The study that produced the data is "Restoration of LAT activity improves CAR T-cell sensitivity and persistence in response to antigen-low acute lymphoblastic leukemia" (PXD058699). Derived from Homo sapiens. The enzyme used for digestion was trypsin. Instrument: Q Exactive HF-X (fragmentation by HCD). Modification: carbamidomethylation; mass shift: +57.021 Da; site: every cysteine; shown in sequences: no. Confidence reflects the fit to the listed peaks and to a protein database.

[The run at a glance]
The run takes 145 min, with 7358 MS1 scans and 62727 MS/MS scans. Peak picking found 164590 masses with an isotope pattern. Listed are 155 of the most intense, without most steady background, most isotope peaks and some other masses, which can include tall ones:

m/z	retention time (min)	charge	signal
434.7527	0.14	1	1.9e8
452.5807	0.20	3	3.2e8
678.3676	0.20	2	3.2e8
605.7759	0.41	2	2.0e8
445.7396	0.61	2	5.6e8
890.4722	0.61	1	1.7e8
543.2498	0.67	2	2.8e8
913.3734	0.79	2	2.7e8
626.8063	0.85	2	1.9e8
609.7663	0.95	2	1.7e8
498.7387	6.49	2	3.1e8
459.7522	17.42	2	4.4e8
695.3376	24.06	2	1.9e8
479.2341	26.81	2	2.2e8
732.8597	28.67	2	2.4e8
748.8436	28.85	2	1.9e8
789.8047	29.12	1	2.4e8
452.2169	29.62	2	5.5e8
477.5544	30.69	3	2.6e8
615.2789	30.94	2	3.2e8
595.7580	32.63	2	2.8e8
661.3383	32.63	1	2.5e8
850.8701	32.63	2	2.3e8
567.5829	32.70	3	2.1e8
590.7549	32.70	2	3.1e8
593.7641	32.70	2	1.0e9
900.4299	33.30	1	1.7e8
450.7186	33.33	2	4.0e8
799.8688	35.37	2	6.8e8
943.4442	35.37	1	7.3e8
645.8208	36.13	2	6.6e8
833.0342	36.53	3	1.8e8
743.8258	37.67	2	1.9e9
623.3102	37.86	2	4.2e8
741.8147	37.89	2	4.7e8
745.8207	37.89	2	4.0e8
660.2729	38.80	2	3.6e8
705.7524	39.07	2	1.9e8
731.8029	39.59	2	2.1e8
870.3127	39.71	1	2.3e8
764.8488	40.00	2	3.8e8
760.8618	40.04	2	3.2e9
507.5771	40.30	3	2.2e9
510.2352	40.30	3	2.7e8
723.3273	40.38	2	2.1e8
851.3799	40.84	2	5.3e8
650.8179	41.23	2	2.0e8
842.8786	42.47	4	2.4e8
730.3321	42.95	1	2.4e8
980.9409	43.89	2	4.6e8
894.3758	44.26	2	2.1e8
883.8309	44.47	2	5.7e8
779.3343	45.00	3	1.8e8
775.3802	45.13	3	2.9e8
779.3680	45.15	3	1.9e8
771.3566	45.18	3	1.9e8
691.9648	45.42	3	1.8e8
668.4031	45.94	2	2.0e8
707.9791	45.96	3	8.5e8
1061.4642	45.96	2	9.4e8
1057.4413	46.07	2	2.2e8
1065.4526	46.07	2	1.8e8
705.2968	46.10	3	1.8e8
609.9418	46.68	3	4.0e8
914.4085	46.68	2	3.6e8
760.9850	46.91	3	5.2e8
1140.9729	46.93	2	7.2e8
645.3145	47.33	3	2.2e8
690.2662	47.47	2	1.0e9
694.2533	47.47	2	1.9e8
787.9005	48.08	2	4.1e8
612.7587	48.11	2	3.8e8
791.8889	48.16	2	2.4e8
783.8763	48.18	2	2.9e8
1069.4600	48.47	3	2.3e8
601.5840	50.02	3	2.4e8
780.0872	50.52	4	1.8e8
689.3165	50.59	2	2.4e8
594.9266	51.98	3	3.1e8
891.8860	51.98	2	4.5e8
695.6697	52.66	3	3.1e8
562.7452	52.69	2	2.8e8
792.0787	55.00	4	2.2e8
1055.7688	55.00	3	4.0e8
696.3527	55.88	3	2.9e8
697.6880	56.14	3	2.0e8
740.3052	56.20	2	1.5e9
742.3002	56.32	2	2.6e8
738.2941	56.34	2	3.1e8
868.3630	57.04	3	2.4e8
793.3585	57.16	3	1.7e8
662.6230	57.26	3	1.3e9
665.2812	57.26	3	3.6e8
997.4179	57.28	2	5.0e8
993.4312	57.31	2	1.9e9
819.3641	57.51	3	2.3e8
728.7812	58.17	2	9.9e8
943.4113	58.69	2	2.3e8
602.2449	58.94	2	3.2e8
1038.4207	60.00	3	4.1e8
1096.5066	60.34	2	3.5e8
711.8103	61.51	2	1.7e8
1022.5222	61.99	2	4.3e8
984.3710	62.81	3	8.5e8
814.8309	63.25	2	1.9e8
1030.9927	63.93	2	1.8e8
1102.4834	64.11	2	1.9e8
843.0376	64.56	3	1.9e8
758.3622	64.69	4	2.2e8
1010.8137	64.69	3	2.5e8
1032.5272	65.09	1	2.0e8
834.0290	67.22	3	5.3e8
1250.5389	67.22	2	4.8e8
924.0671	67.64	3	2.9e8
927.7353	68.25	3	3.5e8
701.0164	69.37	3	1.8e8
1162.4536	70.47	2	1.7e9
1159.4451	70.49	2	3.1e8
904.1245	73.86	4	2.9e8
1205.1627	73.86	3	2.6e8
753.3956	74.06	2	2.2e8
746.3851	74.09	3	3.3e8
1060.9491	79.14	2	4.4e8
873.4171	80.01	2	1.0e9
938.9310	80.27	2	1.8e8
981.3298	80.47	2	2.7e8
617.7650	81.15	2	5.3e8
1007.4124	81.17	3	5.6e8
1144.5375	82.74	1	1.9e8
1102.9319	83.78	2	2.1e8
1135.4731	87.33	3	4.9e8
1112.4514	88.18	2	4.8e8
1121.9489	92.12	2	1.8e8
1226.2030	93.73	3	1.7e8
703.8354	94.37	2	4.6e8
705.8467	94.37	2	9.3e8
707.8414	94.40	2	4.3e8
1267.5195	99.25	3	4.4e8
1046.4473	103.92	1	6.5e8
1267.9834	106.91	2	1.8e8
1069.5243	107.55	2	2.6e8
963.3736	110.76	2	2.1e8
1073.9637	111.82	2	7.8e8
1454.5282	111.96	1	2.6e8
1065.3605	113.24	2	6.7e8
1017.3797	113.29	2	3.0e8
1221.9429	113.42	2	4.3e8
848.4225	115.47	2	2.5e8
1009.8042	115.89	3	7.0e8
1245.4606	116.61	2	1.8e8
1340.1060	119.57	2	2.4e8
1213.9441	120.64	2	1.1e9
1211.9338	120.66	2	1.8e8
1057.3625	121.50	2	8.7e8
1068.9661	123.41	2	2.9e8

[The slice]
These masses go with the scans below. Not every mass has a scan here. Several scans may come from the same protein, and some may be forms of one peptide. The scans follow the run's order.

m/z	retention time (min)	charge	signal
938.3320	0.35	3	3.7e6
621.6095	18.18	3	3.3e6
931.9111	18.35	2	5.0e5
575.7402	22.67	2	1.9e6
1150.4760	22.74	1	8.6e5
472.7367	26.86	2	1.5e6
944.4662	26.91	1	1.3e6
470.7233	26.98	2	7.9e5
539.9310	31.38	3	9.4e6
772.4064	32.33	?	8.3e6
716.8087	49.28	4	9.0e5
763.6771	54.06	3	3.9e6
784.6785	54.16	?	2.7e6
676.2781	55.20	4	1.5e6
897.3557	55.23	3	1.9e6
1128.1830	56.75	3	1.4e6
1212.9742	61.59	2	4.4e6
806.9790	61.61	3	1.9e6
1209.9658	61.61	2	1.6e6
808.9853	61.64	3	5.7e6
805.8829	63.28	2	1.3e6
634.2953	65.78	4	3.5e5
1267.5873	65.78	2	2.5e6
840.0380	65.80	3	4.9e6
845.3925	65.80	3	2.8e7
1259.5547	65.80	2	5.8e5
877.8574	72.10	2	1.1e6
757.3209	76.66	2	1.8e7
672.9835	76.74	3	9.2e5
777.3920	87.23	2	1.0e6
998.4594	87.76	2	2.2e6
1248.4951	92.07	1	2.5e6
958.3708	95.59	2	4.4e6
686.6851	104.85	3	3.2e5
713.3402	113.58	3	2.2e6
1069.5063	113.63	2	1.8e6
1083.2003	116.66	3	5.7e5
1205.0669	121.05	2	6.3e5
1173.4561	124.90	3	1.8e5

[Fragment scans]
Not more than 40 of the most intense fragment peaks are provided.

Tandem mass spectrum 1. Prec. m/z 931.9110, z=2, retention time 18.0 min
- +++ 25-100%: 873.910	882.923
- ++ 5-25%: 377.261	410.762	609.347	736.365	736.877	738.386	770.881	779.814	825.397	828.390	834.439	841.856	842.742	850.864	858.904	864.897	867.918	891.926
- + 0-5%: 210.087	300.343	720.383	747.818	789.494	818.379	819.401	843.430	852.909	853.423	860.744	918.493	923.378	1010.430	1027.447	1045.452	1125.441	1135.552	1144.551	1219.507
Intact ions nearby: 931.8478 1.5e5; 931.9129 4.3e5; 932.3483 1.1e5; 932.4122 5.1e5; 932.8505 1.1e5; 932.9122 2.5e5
Potential peptides: {"HSS(ph)PTEER(+6)DEPAYPR(+6)": 0.65}
From: Mitogen-activated protein kinase kinase kinase 4 (MAP3K4, Q9Y6R4), if the peptide is right
Peak labels: 609.347 (y5), 738.386 (y6), 853.423 (y7), 736.365 (y12++), 1010.430 (b8), 1125.441 (b9), 841.856 (b14++), 720.383 (y6-H2O), 770.881 (y13-H3PO4++), 1027.447 (b9-H3PO4), 882.923 (parent-H3PO4++), 923.378 (parent-NH3++)

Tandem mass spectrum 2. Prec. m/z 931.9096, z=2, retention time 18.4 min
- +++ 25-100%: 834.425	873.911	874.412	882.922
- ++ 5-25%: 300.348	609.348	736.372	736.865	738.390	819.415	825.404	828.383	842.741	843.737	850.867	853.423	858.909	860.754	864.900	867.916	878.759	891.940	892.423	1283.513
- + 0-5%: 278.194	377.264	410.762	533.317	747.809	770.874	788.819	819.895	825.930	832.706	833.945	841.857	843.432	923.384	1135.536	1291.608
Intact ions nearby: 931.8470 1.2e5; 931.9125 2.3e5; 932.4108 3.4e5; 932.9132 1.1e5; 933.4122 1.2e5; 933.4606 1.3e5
Potential peptides: {"HSS(ph)PTEER(+6)DEPAYPR(+6)": 0.90, "HS(ph)SPTEER(+6)DEPAYPR(+6)": 0.05}
Same sequence; the site is what is uncertain.
From: Mitogen-activated protein kinase kinase kinase 4 (MAP3K4, Q9Y6R4)
Peak labels (first sequence): 278.194 (y2), 609.348 (y5), 738.390 (y6), 853.423 (y7), 736.372 (y12++), 841.857 (b14++), 770.874 (y13-H3PO4++), 882.922 (parent-H3PO4++)

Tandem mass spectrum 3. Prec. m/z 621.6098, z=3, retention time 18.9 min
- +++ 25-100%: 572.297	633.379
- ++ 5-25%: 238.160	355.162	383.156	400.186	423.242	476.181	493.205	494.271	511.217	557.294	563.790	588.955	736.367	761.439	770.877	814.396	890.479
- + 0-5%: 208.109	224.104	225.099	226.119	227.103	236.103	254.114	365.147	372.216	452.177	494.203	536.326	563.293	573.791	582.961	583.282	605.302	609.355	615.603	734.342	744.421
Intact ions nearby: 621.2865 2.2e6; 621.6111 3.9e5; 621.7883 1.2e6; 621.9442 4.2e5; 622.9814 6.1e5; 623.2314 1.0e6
Potential peptides: {"HSS(ph)PTEER(+6)DEPAYPR(+6)": 0.60}
From: Mitogen-activated protein kinase kinase kinase 4 (MAP3K4, Q9Y6R4), if the peptide is right
Peak labels: 609.355 (y5), 736.367 (y12++), 225.099 (b2), 423.242 (y3-H2O), 563.790 (y9-H2O++), 770.877 (y13-H3PO4++), 814.396 (y14-H3PO4++), 588.955 (parent-H3PO4+++), 615.603 (parent-H2O+++)

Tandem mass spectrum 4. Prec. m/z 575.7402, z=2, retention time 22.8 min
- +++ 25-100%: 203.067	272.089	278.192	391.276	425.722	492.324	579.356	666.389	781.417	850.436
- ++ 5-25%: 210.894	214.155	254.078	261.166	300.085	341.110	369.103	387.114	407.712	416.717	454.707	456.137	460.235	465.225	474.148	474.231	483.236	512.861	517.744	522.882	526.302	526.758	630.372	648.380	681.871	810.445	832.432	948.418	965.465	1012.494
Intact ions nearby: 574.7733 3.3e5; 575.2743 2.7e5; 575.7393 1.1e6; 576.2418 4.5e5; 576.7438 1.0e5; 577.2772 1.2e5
Potential peptides: {"SDS(ph)DSSTLPR(+6)": 0.99}
From: Protein WWC3 (WWC3, Q9ULE0)
Peak labels: 278.192 (y2), 391.276 (y3), 492.324 (y4), 579.356 (y5), 666.389 (y6), 781.417 (y7), 948.418 (y8), 203.067 (b2), 261.166 (y2-NH3), 648.380 (y6-H2O), 850.436 (y8-H3PO4), 425.722 (y8-H3PO4++), 965.465 (y9-H3PO4), 483.236 (y9-H3PO4++), 272.089 (b3-H3PO4), 387.114 (b4-H3PO4), 474.148 (b5-H3PO4)

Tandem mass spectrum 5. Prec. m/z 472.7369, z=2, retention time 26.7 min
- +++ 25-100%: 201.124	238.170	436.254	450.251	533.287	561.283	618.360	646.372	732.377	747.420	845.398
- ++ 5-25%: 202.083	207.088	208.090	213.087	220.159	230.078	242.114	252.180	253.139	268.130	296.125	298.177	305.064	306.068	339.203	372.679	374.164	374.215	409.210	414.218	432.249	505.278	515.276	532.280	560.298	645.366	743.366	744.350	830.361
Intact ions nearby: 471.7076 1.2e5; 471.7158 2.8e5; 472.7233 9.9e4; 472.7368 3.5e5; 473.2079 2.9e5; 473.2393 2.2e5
Potential peptides: {"VTLT(ph)PDSK(+4)": 0.99}
From: Fanconi anemia group B protein (FANCB, Q8NB91)
Peak labels: 238.170 (y2), 450.251 (y4), 744.350 (y6), 372.679 (y6++), 845.398 (y7), 201.124 (b2), 220.159 (y2-H2O), 533.287 (y5-H3PO4), 646.372 (y6-H3PO4), 747.420 (y7-H3PO4), 374.215 (y7-H3PO4++), 213.087 (internal PD)

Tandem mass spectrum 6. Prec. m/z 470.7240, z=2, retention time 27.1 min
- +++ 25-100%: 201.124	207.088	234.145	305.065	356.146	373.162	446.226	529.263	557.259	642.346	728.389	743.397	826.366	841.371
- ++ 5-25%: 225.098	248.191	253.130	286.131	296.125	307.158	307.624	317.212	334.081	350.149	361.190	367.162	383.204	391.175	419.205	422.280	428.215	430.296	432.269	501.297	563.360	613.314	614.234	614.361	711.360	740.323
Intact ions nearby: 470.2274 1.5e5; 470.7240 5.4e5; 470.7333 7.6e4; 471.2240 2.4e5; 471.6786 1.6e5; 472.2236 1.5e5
Relative to scan 5, this peptide measures about 4.03 Da lighter. The peaks in common include scan 5's b2. Moved by the same mass: scan 5's y2 to 234.145, y4 to 446.226, y6 to 740.323, y7 to 841.371.
Potential peptides: {"VTLT(ph)PDSK": 0.99}
From: Fanconi anemia group B protein (FANCB, Q8NB91)
Peak labels: 234.145 (y2), 446.226 (y4), 740.323 (y6), 841.371 (y7), 201.124 (b2), 428.215 (y4-H2O), 529.263 (y5-H3PO4), 642.346 (y6-H3PO4), 743.397 (y7-H3PO4)

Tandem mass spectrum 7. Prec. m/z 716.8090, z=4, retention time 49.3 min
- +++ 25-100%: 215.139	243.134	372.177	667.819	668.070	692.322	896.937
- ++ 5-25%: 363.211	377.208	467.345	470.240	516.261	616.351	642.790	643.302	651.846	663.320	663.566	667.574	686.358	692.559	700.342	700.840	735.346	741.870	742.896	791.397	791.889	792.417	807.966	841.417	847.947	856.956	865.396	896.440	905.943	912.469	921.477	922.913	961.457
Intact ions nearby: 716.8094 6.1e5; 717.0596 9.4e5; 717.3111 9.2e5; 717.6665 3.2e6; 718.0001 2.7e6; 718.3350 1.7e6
Potential peptides: {"R(+6)LPQDHADSCVVS(ph)S(ph)DDEELSR(+6)DR(+6)": 0.35, "R(+6)LPQDHADS(ph)CVVS(ph)SDDEELSR(+6)DR(+6)": 0.10, "R(+6)LPQDHADS(ph)CVVSS(ph)DDEELSR(+6)DR(+6)": 0.10}
Same sequence; the site is what is uncertain.
From: E3 ubiquitin-protein ligase RNF4 (RNF4, P78317), if the peptide is right
Peak labels (first sequence): 516.261 (y8++), 616.351 (b5), 377.208 (b6++), 470.240 (b8++), 643.302 (b11++)

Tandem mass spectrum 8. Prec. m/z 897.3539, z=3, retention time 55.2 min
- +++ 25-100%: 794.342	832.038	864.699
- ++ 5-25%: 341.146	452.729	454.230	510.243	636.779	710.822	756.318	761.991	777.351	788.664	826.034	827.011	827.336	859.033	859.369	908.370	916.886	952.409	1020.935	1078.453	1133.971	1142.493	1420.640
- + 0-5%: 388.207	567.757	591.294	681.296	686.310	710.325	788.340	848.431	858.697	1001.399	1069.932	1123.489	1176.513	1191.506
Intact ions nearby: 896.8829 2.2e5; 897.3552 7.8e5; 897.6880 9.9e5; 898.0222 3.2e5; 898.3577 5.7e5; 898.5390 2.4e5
Potential peptides: {"LPQDHADSCVVS(ph)S(ph)DDEELSRDR": 0.70, "LPQDHADS(ph)CVVSS(ph)DDEELSRDR": 0.10, "LPQDHADS(ph)CVVS(ph)SDDEELSRDR": 0.10}
Same sequence; the site is what is uncertain.
From: E3 ubiquitin-protein ligase RNF4 (RNF4, P78317)
Peak labels (first sequence): 388.207 (y6++), 452.729 (y7++), 510.243 (y8++), 567.757 (y9++), 454.230 (b4), 591.294 (b5), 777.351 (b7), 1123.489 (b10), 908.370 (y15-H3PO4++), 1001.399 (y17-H3PO4++), 1069.932 (y18-H3PO4++), 864.699 (parent-H3PO4+++), 341.146 (internal PQD)

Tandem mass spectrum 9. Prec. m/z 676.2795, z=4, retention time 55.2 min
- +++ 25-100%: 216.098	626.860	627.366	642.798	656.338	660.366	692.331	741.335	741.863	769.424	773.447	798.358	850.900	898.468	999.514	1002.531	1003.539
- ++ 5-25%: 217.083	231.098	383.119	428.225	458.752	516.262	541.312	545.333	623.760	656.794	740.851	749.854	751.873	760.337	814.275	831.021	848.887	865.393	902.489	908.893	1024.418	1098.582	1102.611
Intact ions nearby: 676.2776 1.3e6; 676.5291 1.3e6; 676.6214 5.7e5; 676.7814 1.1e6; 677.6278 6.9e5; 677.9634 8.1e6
Potential peptides: {"LPQDHADSCVVS(ph)S(ph)DDEELSR(+6)DR(+6)": 0.30, "LPQDHADS(ph)CVVS(ph)SDDEELSR(+6)DR(+6)": 0.10, "LPQDHADS(ph)CVVSS(ph)DDEELSR(+6)DR(+6)": 0.05}
Same sequence; the site is what is uncertain.
From: E3 ubiquitin-protein ligase RNF4 (RNF4, P78317), if the peptide is right
Peak labels (first sequence): 458.752 (y7++), 516.262 (y8++), 1024.418 (b9), 769.424 (y6-H2O), 898.468 (y7-H2O), 760.337 (b7-NH3)

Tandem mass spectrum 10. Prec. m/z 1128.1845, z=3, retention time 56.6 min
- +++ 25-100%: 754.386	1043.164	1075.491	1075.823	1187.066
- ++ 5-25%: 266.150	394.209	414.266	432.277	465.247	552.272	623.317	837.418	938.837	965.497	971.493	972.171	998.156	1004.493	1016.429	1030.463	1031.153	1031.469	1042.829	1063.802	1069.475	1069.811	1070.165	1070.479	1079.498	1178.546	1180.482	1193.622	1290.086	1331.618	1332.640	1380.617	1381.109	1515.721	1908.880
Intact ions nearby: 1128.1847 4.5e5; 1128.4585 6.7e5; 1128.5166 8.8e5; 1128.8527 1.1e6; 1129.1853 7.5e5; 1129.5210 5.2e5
Potential peptides: {"SAPPAGAAPSTLSAATPGTSEDHSQSAT(ph)PPEQQR": 0.45, "SAPPAGAAPSTLSAATPGTSEDHSQS(ph)ATPPEQQR": 0.05}
Same sequence; the site is what is uncertain.
From: Homeobox protein Hox-C4 (HOXC4, P09017), if the peptide is right
Peak labels (first sequence): 754.386 (y6), 1016.429 (y18++), 1380.617 (y26++), 1075.491 (y32+++), 552.272 (b7), 623.317 (b8), 837.418 (y7-H3PO4), 1331.618 (y26-H3PO4++), 266.150 (internal APP), 394.209 (internal PPAGA), 465.247 (internal PPAGAA), 1075.823 (y32+++ iso1), 1381.109 (y26++ iso1)

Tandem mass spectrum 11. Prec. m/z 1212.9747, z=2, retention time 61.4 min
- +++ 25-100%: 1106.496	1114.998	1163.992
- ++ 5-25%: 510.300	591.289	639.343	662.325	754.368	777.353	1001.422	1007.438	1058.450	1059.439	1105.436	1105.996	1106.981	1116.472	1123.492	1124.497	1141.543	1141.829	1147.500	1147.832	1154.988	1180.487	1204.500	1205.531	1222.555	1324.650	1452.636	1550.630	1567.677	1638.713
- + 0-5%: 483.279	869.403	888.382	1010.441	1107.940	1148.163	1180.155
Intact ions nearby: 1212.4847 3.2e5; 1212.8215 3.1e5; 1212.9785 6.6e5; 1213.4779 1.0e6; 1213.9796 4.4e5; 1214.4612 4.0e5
Potential peptides: {"LPQDHADSCVVS(ph)S(ph)DDEELSR(+6)": 0.90}
From: E3 ubiquitin-protein ligase RNF4 (RNF4, P78317)
Peak labels: 510.300 (y4), 639.343 (y5), 754.368 (y6), 869.403 (y7), 591.289 (b5), 662.325 (b6), 777.353 (b7), 1123.492 (b10), 1222.555 (b11), 1204.500 (y10-H3PO4), 1550.630 (y13-H3PO4), 1205.531 (b11-NH3), 1163.992 (parent-H3PO4++)

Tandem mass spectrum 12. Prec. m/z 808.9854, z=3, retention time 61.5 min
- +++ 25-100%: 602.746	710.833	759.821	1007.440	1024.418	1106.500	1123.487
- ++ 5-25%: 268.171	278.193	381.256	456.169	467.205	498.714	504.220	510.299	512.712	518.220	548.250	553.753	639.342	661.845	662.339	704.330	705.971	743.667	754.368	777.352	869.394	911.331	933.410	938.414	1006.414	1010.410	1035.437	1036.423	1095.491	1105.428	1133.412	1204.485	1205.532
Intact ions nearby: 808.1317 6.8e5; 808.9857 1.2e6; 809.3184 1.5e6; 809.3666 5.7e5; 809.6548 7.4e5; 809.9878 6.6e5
The same neutral mass as scan 11, at another charge and at about the same time. Recurring here: that scan's b7, b10, y4, y5, y6 and y7.
Potential peptides: {"LPQDHADSCVVS(ph)S(ph)DDEELSR(+6)": 0.99}
From: E3 ubiquitin-protein ligase RNF4 (RNF4, P78317)
Peak labels: 268.171 (y2), 381.256 (y3), 510.299 (y4), 639.342 (y5), 754.368 (y6), 869.394 (y7), 777.352 (b7), 1024.418 (b9), 512.712 (b9++), 1123.487 (b10), 938.414 (y8-H3PO4), 1204.485 (y10-H3PO4), 602.746 (y10-H3PO4++), 1006.414 (b9-H2O), 1205.532 (b11-NH3), 1095.491 (a10)

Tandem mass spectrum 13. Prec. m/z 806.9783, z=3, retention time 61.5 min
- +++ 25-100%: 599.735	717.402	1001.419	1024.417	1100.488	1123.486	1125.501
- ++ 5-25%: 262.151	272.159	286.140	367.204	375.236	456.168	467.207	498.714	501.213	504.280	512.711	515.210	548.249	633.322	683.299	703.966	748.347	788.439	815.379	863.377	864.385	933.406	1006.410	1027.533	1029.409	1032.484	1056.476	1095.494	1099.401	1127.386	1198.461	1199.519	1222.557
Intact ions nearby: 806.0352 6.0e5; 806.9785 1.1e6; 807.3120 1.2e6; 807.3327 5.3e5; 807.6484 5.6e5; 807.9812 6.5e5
Compared with scan 12, the neutral mass is about 6.02 Da lighter. Recurring here: that scan's b9, b9++ and b10. Moved by the same mass: scan 12's y2 to 262.151, y3 to 375.236, y4 to 504.280, y5 to 633.322, y6 to 748.347.
Potential peptides: {"LPQDHADSCVVS(ph)S(ph)DDEELSR": 0.99}
From: E3 ubiquitin-protein ligase RNF4 (RNF4, P78317)
Peak labels: 262.151 (y2), 375.236 (y3), 504.280 (y4), 633.322 (y5), 748.347 (y6), 863.377 (y7), 864.385 (b8), 1024.417 (b9), 512.711 (b9++), 1123.486 (b10), 1222.557 (b11), 1099.401 (y9-H3PO4), 1198.461 (y10-H3PO4), 599.735 (y10-H3PO4++), 1006.410 (b9-H2O), 1095.494 (a10)

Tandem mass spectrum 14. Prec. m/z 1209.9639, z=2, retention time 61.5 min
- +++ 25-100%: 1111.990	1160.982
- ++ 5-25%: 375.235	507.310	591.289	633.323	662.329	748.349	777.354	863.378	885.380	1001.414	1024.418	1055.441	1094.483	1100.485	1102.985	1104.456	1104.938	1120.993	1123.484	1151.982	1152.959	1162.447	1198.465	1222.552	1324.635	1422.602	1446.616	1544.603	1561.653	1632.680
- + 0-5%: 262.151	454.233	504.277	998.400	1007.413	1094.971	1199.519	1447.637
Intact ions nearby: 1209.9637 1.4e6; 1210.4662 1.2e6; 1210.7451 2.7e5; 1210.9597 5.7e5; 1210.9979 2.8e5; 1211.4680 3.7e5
Same neutral mass as scan 13, at another charge and at about the same time. Recurring here: scan 13's b10, b11, y2, y3, y4, y5, y6 and y7.
Potential peptides: {"LPQDHADSCVVS(ph)S(ph)DDEELSR": 0.99}
From: E3 ubiquitin-protein ligase RNF4 (RNF4, P78317)
Peak labels: 262.151 (y2), 375.235 (y3), 504.277 (y4), 633.323 (y5), 748.349 (y6), 863.378 (y7), 454.233 (b4), 591.289 (b5), 662.329 (b6), 777.354 (b7), 1024.418 (b9), 1123.484 (b10), 1222.552 (b11), 1198.465 (y10-H3PO4), 1544.603 (y13-H3PO4), 1160.982 (parent-H3PO4++)

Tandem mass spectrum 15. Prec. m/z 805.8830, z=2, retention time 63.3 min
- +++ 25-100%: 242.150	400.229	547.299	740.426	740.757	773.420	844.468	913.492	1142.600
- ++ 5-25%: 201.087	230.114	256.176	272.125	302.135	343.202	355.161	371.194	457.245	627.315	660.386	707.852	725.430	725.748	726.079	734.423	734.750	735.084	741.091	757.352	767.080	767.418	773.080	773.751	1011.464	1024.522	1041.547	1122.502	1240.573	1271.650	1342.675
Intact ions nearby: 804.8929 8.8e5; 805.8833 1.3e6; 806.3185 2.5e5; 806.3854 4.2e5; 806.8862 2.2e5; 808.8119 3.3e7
Potential peptides: {"EAAVGVPDGGDQGGAGPR picked at isotope +1": 0.45}
From: OTU domain-containing protein 4 (OTUD4, Q01804), if the peptide is right
Peak labels: 400.229 (y4), 457.245 (y5), 757.352 (y8), 201.087 (b2), 272.125 (b3), 371.194 (b4)

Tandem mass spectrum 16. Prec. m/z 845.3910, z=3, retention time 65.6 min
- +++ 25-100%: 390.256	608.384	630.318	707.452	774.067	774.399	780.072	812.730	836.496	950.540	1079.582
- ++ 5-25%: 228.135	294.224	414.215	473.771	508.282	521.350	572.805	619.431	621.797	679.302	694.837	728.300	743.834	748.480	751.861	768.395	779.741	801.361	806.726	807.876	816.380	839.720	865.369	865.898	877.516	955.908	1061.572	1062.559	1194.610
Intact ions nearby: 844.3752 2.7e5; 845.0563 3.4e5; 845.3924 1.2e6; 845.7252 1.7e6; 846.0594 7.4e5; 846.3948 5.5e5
Potential peptides: {"VQR(+6)PK(+4)EES(ph)S(ph)EDENEVSNILR(+6)": 0.99}
From: OTU domain-containing protein 4 (OTUD4, Q01804)
Peak labels: 294.224 (y2), 521.350 (y4), 608.384 (y5), 707.452 (y6), 836.496 (y7), 950.540 (y8), 1079.582 (y9), 1194.610 (y10), 228.135 (b2), 390.256 (b3), 619.431 (b5), 748.480 (b6), 877.516 (b7), 728.300 (b11++), 1061.572 (y9-H2O), 1062.559 (y9-NH3), 473.771 (b8-H3PO4++), 621.797 (b10-H3PO4++), 679.302 (b11-H3PO4++), 743.834 (b12-H3PO4++), 865.369 (b14-H3PO4++), 812.730 (parent-H3PO4+++), 839.720 (parent-NH3+++)

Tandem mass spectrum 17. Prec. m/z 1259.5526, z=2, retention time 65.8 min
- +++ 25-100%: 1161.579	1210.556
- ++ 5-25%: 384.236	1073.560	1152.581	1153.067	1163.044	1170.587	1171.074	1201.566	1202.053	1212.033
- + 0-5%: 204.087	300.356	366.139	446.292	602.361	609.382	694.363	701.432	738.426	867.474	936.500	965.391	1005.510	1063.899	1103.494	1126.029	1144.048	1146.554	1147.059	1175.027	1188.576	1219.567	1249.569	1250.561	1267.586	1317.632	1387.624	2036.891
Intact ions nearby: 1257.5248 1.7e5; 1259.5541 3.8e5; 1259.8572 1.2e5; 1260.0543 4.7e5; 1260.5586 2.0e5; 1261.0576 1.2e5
Potential peptides: {"VQRPKEES(ph)S(ph)EDENEVSNILR": 0.99}
From: OTU domain-containing protein 4 (OTUD4, Q01804)
Peak labels: 602.361 (y5), 701.432 (y6), 1073.560 (y9), 1188.576 (y10), 1317.632 (y11), 384.236 (b3), 609.382 (b5), 738.426 (b6), 867.474 (b7), 1170.587 (y10-H2O), 2036.891 (y17-H3PO4), 936.500 (b8-H3PO4), 1103.494 (b9-H3PO4), 1210.556 (parent-H3PO4++)

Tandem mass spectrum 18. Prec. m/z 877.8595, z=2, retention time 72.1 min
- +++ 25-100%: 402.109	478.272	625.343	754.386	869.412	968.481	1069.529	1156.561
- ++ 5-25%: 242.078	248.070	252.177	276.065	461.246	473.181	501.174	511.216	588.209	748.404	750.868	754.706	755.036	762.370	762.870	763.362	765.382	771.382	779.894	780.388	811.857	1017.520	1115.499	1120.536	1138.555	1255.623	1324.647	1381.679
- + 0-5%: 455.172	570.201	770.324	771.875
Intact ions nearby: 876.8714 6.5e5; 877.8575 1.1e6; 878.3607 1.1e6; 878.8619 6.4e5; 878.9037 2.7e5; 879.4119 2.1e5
Potential peptides: {"DCGS(ph)VSTVDEFPEAR(+6)": 0.99}
From: OTU domain-containing protein 4 (OTUD4, Q01804)
Peak labels: 252.177 (y2), 478.272 (y4), 625.343 (y5), 754.386 (y6), 869.412 (y7), 968.481 (y8), 1069.529 (y9), 1156.561 (y10), 1255.623 (y11), 276.065 (b2), 461.246 (y4-NH3), 1138.555 (y10-H2O), 1324.647 (y12-H3PO4), 1381.679 (y13-H3PO4), 402.109 (b4-H3PO4), 501.174 (b5-H3PO4), 588.209 (b6-H3PO4), 248.070 (a2)

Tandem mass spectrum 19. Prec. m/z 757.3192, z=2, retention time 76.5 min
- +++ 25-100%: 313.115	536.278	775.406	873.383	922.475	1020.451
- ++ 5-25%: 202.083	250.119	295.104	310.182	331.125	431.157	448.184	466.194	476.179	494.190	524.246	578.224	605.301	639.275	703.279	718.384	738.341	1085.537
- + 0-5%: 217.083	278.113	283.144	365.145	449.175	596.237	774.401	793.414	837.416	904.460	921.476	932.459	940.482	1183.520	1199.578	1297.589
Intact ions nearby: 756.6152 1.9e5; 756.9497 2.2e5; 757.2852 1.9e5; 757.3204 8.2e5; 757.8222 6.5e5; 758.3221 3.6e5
Potential peptides: {"ESNYFGLS(ph)PEER(+6)": 0.99}
From: OTU domain-containing protein 4 (OTUD4, Q01804)
Peak labels: 310.182 (y2), 536.278 (y4), 703.279 (y5), 873.383 (y7), 1020.451 (y8), 1183.520 (y9), 217.083 (b2), 331.125 (b3), 494.190 (b4), 605.301 (y5-H3PO4), 718.384 (y6-H3PO4), 775.406 (y7-H3PO4), 922.475 (y8-H3PO4), 1085.537 (y9-H3PO4), 1199.578 (y10-H3PO4), 313.115 (b3-H2O), 476.179 (b4-H2O), 466.194 (a4), 202.083 (internal SN), 250.119 (internal NY-CO), 278.113 (internal NY), 365.145 (internal SNY)

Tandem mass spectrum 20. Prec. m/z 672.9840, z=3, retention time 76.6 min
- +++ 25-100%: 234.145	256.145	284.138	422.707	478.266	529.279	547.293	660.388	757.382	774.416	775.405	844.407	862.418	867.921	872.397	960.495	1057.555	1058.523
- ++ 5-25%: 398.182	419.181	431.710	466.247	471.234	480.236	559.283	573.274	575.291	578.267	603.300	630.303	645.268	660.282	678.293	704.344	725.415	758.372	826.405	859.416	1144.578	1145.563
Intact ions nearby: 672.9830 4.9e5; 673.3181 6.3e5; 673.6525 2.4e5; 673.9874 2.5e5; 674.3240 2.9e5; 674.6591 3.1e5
Potential peptides: {"ALGSHHTASPWNLS(ph)PFSK": 0.99}
From: Trans-acting T-cell-specific transcription factor GATA-3 (GATA3, P23771)
Peak labels: 234.145 (y2), 478.266 (y4), 645.268 (y5), 872.397 (y7), 578.267 (y9++), 466.247 (b5), 603.300 (b6), 704.344 (b7), 862.418 (b9), 431.710 (b9++), 480.236 (b10++), 1145.563 (b11), 573.274 (b11++), 630.303 (b12++), 547.293 (y5-H3PO4), 774.416 (y7-H3PO4), 960.495 (y8-H3PO4), 1057.555 (y9-H3PO4), 529.279 (y9-H3PO4++), 1144.578 (y10-H3PO4), 867.921 (y16-H3PO4++), 757.382 (b8-H2O), 844.407 (b9-H2O), 422.707 (b9-H2O++), 471.234 (b10-H2O++), 256.145 (internal PW-CO), 284.138 (internal PW), 398.182 (internal PWN), 419.181 (internal GSHH)

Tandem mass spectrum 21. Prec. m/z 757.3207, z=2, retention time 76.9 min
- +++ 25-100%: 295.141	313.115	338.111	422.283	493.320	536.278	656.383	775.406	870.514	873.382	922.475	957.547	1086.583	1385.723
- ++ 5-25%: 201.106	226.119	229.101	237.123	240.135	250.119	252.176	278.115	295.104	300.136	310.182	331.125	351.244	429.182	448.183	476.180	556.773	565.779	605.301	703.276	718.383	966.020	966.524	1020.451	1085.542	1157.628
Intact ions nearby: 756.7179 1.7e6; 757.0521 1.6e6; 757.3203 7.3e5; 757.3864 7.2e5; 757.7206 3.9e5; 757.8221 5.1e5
Same precursor as scan 19 and at about the same time. Recurring here: scan 19's b3, y2, y4, y5, y7 and y8.
Potential peptides: {"ESNYFGLS(ph)PEER(+6)": 0.99}
From: OTU domain-containing protein 4 (OTUD4, Q01804)
Peak labels: 310.182 (y2), 536.278 (y4), 703.276 (y5), 873.382 (y7), 1020.451 (y8), 331.125 (b3), 605.301 (y5-H3PO4), 718.383 (y6-H3PO4), 775.406 (y7-H3PO4), 922.475 (y8-H3PO4), 1085.542 (y9-H3PO4), 313.115 (b3-H2O), 476.180 (b4-H2O), 250.119 (internal NY-CO), 278.115 (internal NY), 338.111 (internal GLS(ph))

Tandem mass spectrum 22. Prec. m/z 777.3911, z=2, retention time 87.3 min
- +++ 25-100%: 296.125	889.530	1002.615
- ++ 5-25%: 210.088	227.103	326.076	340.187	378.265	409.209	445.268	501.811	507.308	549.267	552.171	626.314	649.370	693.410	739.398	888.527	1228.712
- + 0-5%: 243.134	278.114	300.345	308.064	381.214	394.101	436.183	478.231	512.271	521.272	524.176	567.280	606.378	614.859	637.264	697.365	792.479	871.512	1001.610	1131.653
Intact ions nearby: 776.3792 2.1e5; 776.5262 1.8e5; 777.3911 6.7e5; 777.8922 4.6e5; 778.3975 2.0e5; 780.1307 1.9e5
Potential peptides: {"ASS(ph)PELPVSVENIK(+4)": 0.98}
From: Lethal(3)malignant brain tumor-like protein 2 (L3MBTL2, Q969R5)
Peak labels: 378.265 (y3), 507.308 (y4), 606.378 (y5), 693.410 (y6), 792.479 (y7), 889.530 (y8), 445.268 (y8++), 1002.615 (y9), 501.811 (y9++), 1131.653 (y10), 1228.712 (y11), 614.859 (y11++), 326.076 (b3), 552.171 (b5), 871.512 (y8-H2O), 649.370 (y12-H3PO4++), 308.064 (b3-H2O), 567.280 (b6-H3PO4), 524.176 (a5), 227.103 (internal PE), 243.134 (internal EL), 340.187 (internal PEL), 394.101 (internal S(ph)PE), 512.271 (internal PVSVE), 626.314 (internal PVSVEN)

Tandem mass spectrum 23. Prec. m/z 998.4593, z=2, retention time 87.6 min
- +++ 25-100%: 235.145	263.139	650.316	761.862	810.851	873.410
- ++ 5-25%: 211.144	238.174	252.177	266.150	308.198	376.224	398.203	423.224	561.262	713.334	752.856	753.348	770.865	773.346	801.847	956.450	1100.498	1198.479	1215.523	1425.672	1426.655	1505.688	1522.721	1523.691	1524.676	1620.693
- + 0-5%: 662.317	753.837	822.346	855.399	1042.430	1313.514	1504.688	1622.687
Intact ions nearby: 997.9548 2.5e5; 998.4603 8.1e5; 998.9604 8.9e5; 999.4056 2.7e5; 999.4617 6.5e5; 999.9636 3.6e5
Potential peptides: {"VYLPPLDSGT(ph)PNTYCSK(+4)": 0.85, "VYLPPLDS(ph)GTPNTYCSK(+4)": 0.15}
Same sequence; the site is what is uncertain.
From: Protein WWC3 (WWC3, Q9ULE0)
Peak labels (first sequence): 238.174 (y2), 398.203 (y3), 561.262 (y4), 662.317 (y5), 873.410 (y7), 1198.479 (y10), 1313.514 (y11), 1620.693 (y14), 810.851 (y14++), 263.139 (b2), 376.224 (b3), 855.399 (y7-H2O), 956.450 (y8-H3PO4), 1100.498 (y10-H3PO4), 1215.523 (y11-H3PO4), 1425.672 (y13-H3PO4), 713.334 (y13-H3PO4++), 1522.721 (y14-H3PO4), 761.862 (y14-H3PO4++), 801.847 (y14-H2O++), 235.145 (a2), 211.144 (internal LP), 308.198 (internal LPP), 423.224 (internal PPLD)

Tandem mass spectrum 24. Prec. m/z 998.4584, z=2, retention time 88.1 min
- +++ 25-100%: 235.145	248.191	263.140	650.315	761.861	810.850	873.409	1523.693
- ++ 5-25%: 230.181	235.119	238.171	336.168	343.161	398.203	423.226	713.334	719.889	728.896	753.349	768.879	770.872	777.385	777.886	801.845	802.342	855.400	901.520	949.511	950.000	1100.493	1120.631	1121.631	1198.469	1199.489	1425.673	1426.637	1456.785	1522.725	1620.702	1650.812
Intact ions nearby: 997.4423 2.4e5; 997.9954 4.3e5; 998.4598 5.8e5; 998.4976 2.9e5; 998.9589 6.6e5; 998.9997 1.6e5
The same precursor as scan 23 and at about the same time. A modification may sit on another residue here, which would move the fragments between the two sites. Recurring here: scan 23's b2, y2, y3, y7, y10, y14 and y14++.
Potential peptides: {"VYLPPLDS(ph)GTPNTYCSK(+4)": 0.55, "VYLPPLDSGT(ph)PNTYCSK(+4)": 0.35}
Same sequence; the site is what is uncertain.
From: Protein WWC3 (WWC3, Q9ULE0)
Peak labels (first sequence): 238.171 (y2), 398.203 (y3), 873.409 (y7), 1198.469 (y10), 1620.702 (y14), 810.850 (y14++), 263.140 (b2), 855.400 (y7-H2O), 1100.493 (y10-H3PO4), 1425.673 (y13-H3PO4), 713.334 (y13-H3PO4++), 1522.725 (y14-H3PO4), 761.861 (y14-H3PO4++), 801.845 (y14-H2O++), 802.342 (y14-NH3++), 235.145 (a2), 423.226 (internal PPLD)

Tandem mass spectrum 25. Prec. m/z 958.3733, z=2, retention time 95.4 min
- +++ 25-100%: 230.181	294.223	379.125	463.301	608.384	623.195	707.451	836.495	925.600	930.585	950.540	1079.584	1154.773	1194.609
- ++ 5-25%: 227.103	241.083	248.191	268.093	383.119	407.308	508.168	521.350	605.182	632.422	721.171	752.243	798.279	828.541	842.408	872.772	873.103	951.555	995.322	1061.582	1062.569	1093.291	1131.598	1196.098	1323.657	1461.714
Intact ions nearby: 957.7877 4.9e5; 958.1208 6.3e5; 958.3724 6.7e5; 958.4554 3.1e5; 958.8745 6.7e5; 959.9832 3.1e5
Against scan 16, this peptide measures about 618.42 Da lighter. Recurring here: scan 16's y2, y4, y5, y6, y7, y8, y9 and y10.
Potential peptides: {"EES(ph)S(ph)EDENEVSNILR(+6)": 0.99}
From: OTU domain-containing protein 4 (OTUD4, Q01804)
Peak labels: 294.223 (y2), 407.308 (y3), 521.350 (y4), 608.384 (y5), 707.451 (y6), 836.495 (y7), 950.540 (y8), 1079.584 (y9), 1194.609 (y10), 1323.657 (y11), 241.083 (b2-H2O)

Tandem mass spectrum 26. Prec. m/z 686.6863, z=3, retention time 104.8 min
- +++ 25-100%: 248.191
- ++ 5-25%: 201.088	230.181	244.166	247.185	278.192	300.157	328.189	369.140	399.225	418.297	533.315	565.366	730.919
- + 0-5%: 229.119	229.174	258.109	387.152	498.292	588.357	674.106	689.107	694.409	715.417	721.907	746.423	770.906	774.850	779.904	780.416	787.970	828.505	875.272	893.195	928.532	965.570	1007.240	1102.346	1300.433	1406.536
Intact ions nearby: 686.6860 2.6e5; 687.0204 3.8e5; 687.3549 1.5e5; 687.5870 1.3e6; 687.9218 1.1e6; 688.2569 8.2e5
Potential peptides: {"EAGELPTSPLHLLS(ph)PGTPR(+6)": 0.99}
From: Lethal(3)malignant brain tumor-like protein 2 (L3MBTL2, Q969R5)
Peak labels: 278.192 (y2), 533.315 (y5), 779.904 (y14++), 201.088 (b2), 258.109 (b3), 387.152 (b4), 715.417 (y7-H3PO4), 828.505 (y8-H3PO4), 965.570 (y9-H3PO4), 588.357 (y11-H3PO4++), 730.919 (y14-H3PO4++), 770.906 (y14-H2O++), 369.140 (b4-H2O), 300.157 (internal GEL), 399.225 (internal LPTS)

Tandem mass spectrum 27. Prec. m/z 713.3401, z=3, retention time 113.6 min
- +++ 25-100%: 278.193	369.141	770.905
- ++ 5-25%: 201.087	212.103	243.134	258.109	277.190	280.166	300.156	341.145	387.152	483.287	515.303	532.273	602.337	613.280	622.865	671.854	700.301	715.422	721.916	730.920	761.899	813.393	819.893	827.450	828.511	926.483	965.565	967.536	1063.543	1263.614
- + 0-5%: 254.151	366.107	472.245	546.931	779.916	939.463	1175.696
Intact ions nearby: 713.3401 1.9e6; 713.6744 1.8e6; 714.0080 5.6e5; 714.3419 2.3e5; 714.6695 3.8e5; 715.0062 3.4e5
Against scan 26, this peptide measures about 79.96 Da heavier. The peaks in common include that scan's b2, b3, b4 and y2. Moved by the same mass, divided by the ion's charge: that scan's y5 to 613.280, y14++ to 819.893.
Potential peptides: {"EAGELPTS(ph)PLHLLSPGT(ph)PR(+6)": 0.98}
From: Lethal(3)malignant brain tumor-like protein 2 (L3MBTL2, Q969R5)
Peak labels: 278.193 (y2), 613.280 (y5), 813.393 (y7), 926.483 (y8), 1063.543 (y9), 532.273 (y9++), 819.893 (y14++), 201.087 (b2), 258.109 (b3), 387.152 (b4), 515.303 (y5-H3PO4), 602.337 (y6-H3PO4), 715.422 (y7-H3PO4), 828.511 (y8-H3PO4), 965.565 (y9-H3PO4), 483.287 (y9-H3PO4++), 1175.696 (y11-H3PO4), 671.854 (y12-H3PO4++), 770.905 (y14-H3PO4++), 827.450 (y15-H3PO4++), 369.141 (b4-H2O), 243.134 (internal EL), 300.156 (internal GEL), 366.107 (internal PTS(ph))

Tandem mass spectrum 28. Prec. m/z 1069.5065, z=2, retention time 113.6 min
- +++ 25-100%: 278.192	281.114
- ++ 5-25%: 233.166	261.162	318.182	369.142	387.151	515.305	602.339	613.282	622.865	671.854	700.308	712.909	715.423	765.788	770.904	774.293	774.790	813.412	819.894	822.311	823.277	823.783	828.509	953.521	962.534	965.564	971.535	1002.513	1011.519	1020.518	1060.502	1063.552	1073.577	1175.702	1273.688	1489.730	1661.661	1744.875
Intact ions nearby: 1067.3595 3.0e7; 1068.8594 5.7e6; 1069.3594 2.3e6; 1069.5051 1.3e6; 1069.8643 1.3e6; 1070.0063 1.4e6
Same neutral mass as scan 27, at another charge and at about the same time. Recurring here: that scan's b4, y2, y5, y7, y9 and y14++.
Potential peptides: {"EAGELPTS(ph)PLHLLSPGT(ph)PR(+6)": 0.98}
From: Lethal(3)malignant brain tumor-like protein 2 (L3MBTL2, Q969R5)
Peak labels: 278.192 (y2), 613.282 (y5), 700.308 (y6), 813.412 (y7), 1063.552 (y9), 1273.688 (y11), 819.894 (y14++), 387.151 (b4), 261.162 (y2-NH3), 515.305 (y5-H3PO4), 602.339 (y6-H3PO4), 715.423 (y7-H3PO4), 828.509 (y8-H3PO4), 965.564 (y9-H3PO4), 1175.702 (y11-H3PO4), 671.854 (y12-H3PO4++), 770.904 (y14-H3PO4++), 369.142 (b4-H2O), 1020.518 (parent-H3PO4++), 1060.502 (parent-H2O++)

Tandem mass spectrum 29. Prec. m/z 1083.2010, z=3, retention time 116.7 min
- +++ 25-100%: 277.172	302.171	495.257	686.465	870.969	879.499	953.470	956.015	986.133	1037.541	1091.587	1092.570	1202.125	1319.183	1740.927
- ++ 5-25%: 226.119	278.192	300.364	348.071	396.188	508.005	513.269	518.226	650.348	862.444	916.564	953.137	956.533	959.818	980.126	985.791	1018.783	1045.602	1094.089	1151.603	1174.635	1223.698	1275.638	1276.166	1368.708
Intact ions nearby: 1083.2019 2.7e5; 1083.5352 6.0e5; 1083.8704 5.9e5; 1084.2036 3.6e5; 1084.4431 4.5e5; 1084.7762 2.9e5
Potential peptides: {"GS(ph)LSSVSFTDIYGLPQYEK(+4)PDAEGSQLLR(+6)": 0.40, "GSLS(ph)SVSFTDIYGLPQYEK(+4)PDAEGSQLLR(+6)": 0.35, "GSLSS(ph)VSFTDIYGLPQYEK(+4)PDAEGSQLLR(+6)": 0.10}
Same sequence; the site is what is uncertain.
From: Protein WWC3 (WWC3, Q9ULE0)
Peak labels (first sequence): 879.499 (y8), 1091.587 (y10), 1223.698 (y11), 1740.927 (y15), 870.969 (y15++), 956.015 (y17++), 1037.541 (y18++), 1094.089 (y19++), 1151.603 (y20++), 1202.125 (y21++), 1319.183 (y23++), 1368.708 (y24++), 862.444 (y15-NH3++), 513.269 (b6-H3PO4), 226.119 (internal PQ), 518.226 (internal PQYE), 650.348 (internal PQYEK(+4))

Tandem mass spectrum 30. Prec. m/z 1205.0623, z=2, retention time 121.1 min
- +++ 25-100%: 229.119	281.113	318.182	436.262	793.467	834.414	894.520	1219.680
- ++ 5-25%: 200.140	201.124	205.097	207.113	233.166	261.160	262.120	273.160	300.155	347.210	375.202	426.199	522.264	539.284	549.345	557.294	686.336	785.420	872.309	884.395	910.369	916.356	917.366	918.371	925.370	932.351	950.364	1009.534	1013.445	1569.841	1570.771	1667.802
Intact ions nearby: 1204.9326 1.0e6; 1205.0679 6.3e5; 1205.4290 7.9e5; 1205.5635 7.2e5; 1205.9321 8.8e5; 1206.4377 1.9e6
Potential peptides: {"S(ph)SLSSLSPPSS(ph)PLDTPFLPASR(+6)": 0.25, "SS(ph)LSSLSPPSS(ph)PLDTPFLPASR(+6)": 0.15, "SSLSS(ph)LSPPSS(ph)PLDTPFLPASR(+6)": 0.15, "SSLS(ph)SLSPPSS(ph)PLDTPFLPASR(+6)": 0.15}
Same sequence; the site is what is uncertain.
From: Protein WWC3 (WWC3, Q9ULE0), if the peptide is right
Peak labels (first sequence): 436.262 (y4), 549.345 (y5), 793.467 (y7), 894.520 (y8), 1009.534 (y9), 1219.680 (y11), 1570.771 (y14), 1667.802 (y15), 834.414 (y15++), 1569.841 (y15-H3PO4), 785.420 (y15-H3PO4++), 557.294 (b6-H3PO4), 201.124 (internal SL), 229.119 (internal LD), 233.166 (internal FL-CO), 261.160 (internal FL)

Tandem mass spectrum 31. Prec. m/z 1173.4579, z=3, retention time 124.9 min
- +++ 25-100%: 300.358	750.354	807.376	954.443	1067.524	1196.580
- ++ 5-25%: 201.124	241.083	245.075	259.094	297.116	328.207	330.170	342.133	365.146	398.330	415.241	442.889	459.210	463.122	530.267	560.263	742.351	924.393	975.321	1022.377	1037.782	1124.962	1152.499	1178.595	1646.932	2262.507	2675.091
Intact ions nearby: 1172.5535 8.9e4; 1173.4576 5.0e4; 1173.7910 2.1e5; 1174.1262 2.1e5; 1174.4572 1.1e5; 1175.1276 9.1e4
Potential peptides: {"SIEETPS(ph)S(ph)EPMEEEEDDDLELFGGYDSFR(+6)": 0.80, "SIEET(ph)PSS(ph)EPMEEEEDDDLELFGGYDSFR(+6)": 0.05}
Same sequence; the site is what is uncertain.
From: Lethal(3)malignant brain tumor-like protein 2 (L3MBTL2, Q969R5)
Peak labels (first sequence): 328.207 (y2), 415.241 (y3), 530.267 (y4), 750.354 (y6), 807.376 (y7), 954.443 (y8), 1067.524 (y9), 1196.580 (y10), 201.124 (b2), 330.170 (b3), 459.210 (b4), 560.263 (b5), 1022.377 (b9-H3PO4), 241.083 (internal EE-H2O), 245.075 (internal ED), 259.094 (internal EE)

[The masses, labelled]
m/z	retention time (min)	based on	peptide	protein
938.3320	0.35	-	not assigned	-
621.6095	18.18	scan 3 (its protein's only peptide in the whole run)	HSS(ph)PTEER(+6)DEPAYPR(+6) (uncertain)	MAP3K4, if the peptide is right (rests on one peptide)
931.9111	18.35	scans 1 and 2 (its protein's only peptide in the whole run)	HSS(ph)PTEER(+6)DEPAYPR(+6) (site uncertain)	MAP3K4 (rests on one peptide)
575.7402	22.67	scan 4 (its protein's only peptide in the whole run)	SDS(ph)DSSTLPR(+6)	WWC3 (rests on one peptide)
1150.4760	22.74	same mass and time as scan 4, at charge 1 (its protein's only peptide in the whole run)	SDS(ph)DSSTLPR(+6)	WWC3 (rests on one peptide)
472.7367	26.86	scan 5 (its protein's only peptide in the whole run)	VTLT(ph)PDSK(+4)	FANCB (rests on one peptide)
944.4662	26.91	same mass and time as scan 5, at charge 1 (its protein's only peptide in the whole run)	VTLT(ph)PDSK(+4)	FANCB (rests on one peptide)
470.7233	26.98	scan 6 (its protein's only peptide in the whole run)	VTLT(ph)PDSK	FANCB (rests on one peptide)
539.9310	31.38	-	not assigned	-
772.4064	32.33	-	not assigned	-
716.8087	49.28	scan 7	R(+6)LPQDHADSCVVS(ph)S(ph)DDEELSR(+6)DR(+6) (only a guess)	RNF4, if the peptide is right
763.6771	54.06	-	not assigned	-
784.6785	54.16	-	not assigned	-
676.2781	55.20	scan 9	LPQDHADSCVVS(ph)S(ph)DDEELSR(+6)DR(+6) (only a guess)	RNF4, if the peptide is right
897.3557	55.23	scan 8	LPQDHADSCVVS(ph)S(ph)DDEELSRDR (site uncertain)	RNF4
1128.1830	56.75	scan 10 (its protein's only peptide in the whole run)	SAPPAGAAPSTLSAATPGTSEDHSQSAT(ph)PPEQQR (only a guess)	HOXC4, if the peptide is right (rests on one peptide)
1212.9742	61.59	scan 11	LPQDHADSCVVS(ph)S(ph)DDEELSR(+6)	RNF4
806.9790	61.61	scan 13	LPQDHADSCVVS(ph)S(ph)DDEELSR	RNF4
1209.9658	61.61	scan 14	LPQDHADSCVVS(ph)S(ph)DDEELSR	RNF4
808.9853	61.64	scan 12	LPQDHADSCVVS(ph)S(ph)DDEELSR(+6)	RNF4
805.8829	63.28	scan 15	EAAVGVPDGGDQGGAGPR picked at isotope +1 (only a guess)	OTUD4, if the peptide is right
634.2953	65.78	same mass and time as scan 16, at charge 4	VQR(+6)PK(+4)EES(ph)S(ph)EDENEVSNILR(+6)	OTUD4
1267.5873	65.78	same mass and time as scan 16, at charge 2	VQR(+6)PK(+4)EES(ph)S(ph)EDENEVSNILR(+6)	OTUD4
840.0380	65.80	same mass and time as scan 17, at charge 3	VQRPKEES(ph)S(ph)EDENEVSNILR	OTUD4
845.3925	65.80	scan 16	VQR(+6)PK(+4)EES(ph)S(ph)EDENEVSNILR(+6)	OTUD4
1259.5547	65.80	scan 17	VQRPKEES(ph)S(ph)EDENEVSNILR	OTUD4
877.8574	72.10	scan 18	DCGS(ph)VSTVDEFPEAR(+6)	OTUD4
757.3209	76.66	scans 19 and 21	ESNYFGLS(ph)PEER(+6)	OTUD4
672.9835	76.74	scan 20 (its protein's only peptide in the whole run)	ALGSHHTASPWNLS(ph)PFSK	GATA3 (rests on one peptide)
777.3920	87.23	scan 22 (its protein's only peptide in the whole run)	ASS(ph)PELPVSVENIK(+4)	L3MBTL2 (rests on one peptide)
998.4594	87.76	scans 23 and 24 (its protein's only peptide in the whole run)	VYLPPLDSGT(ph)PNTYCSK(+4) (site uncertain)	WWC3 (rests on one peptide)
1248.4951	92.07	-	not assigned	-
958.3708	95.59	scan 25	EES(ph)S(ph)EDENEVSNILR(+6)	OTUD4
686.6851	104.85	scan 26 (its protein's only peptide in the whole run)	EAGELPTSPLHLLS(ph)PGTPR(+6)	L3MBTL2 (rests on one peptide)
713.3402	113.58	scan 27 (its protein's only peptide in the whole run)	EAGELPTS(ph)PLHLLSPGT(ph)PR(+6)	L3MBTL2 (rests on one peptide)
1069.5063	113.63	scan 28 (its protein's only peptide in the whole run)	EAGELPTS(ph)PLHLLSPGT(ph)PR(+6)	L3MBTL2 (rests on one peptide)
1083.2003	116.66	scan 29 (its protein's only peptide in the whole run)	GS(ph)LSSVSFTDIYGLPQYEK(+4)PDAEGSQLLR(+6) (site uncertain)	WWC3 (rests on one peptide)
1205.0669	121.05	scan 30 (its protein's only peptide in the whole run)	S(ph)SLSSLSPPSS(ph)PLDTPFLPASR(+6) (only a guess)	WWC3, if the peptide is right (rests on one peptide)
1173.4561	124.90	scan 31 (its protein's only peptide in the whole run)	SIEETPS(ph)S(ph)EPMEEEEDDDLELFGGYDSFR(+6) (site uncertain)	L3MBTL2 (rests on one peptide)

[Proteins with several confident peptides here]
- Scans 4, 23, 24 and 29: 3 peptides of Protein WWC3 (WWC3, Q9ULE0). These scans cover residues 508-536, 766-782 and 1049-1058 of its 1216 residues. Scan 30 may belong here too.
- Scans 8, 11, 12, 13 and 14: 2 peptides of E3 ubiquitin-protein ligase RNF4 (RNF4, P78317). These scans cover residues 83-104 of its 190 residues. Scans 7 and 9 may belong here too.
- Scans 16, 17, 18, 19, 21 and 25: 4 peptides of OTU domain-containing protein 4 (OTUD4, Q01804). These scans cover residues 436-447, 902-916 and 1016-1035 of its 1114 residues. Scan 15 may belong here too.
- Scans 22, 26, 27, 28 and 31: 3 peptides of Lethal(3)malignant brain tumor-like protein 2 (L3MBTL2, Q969R5). These scans cover residues 6-34, 60-78 and 687-700 of its 705 residues.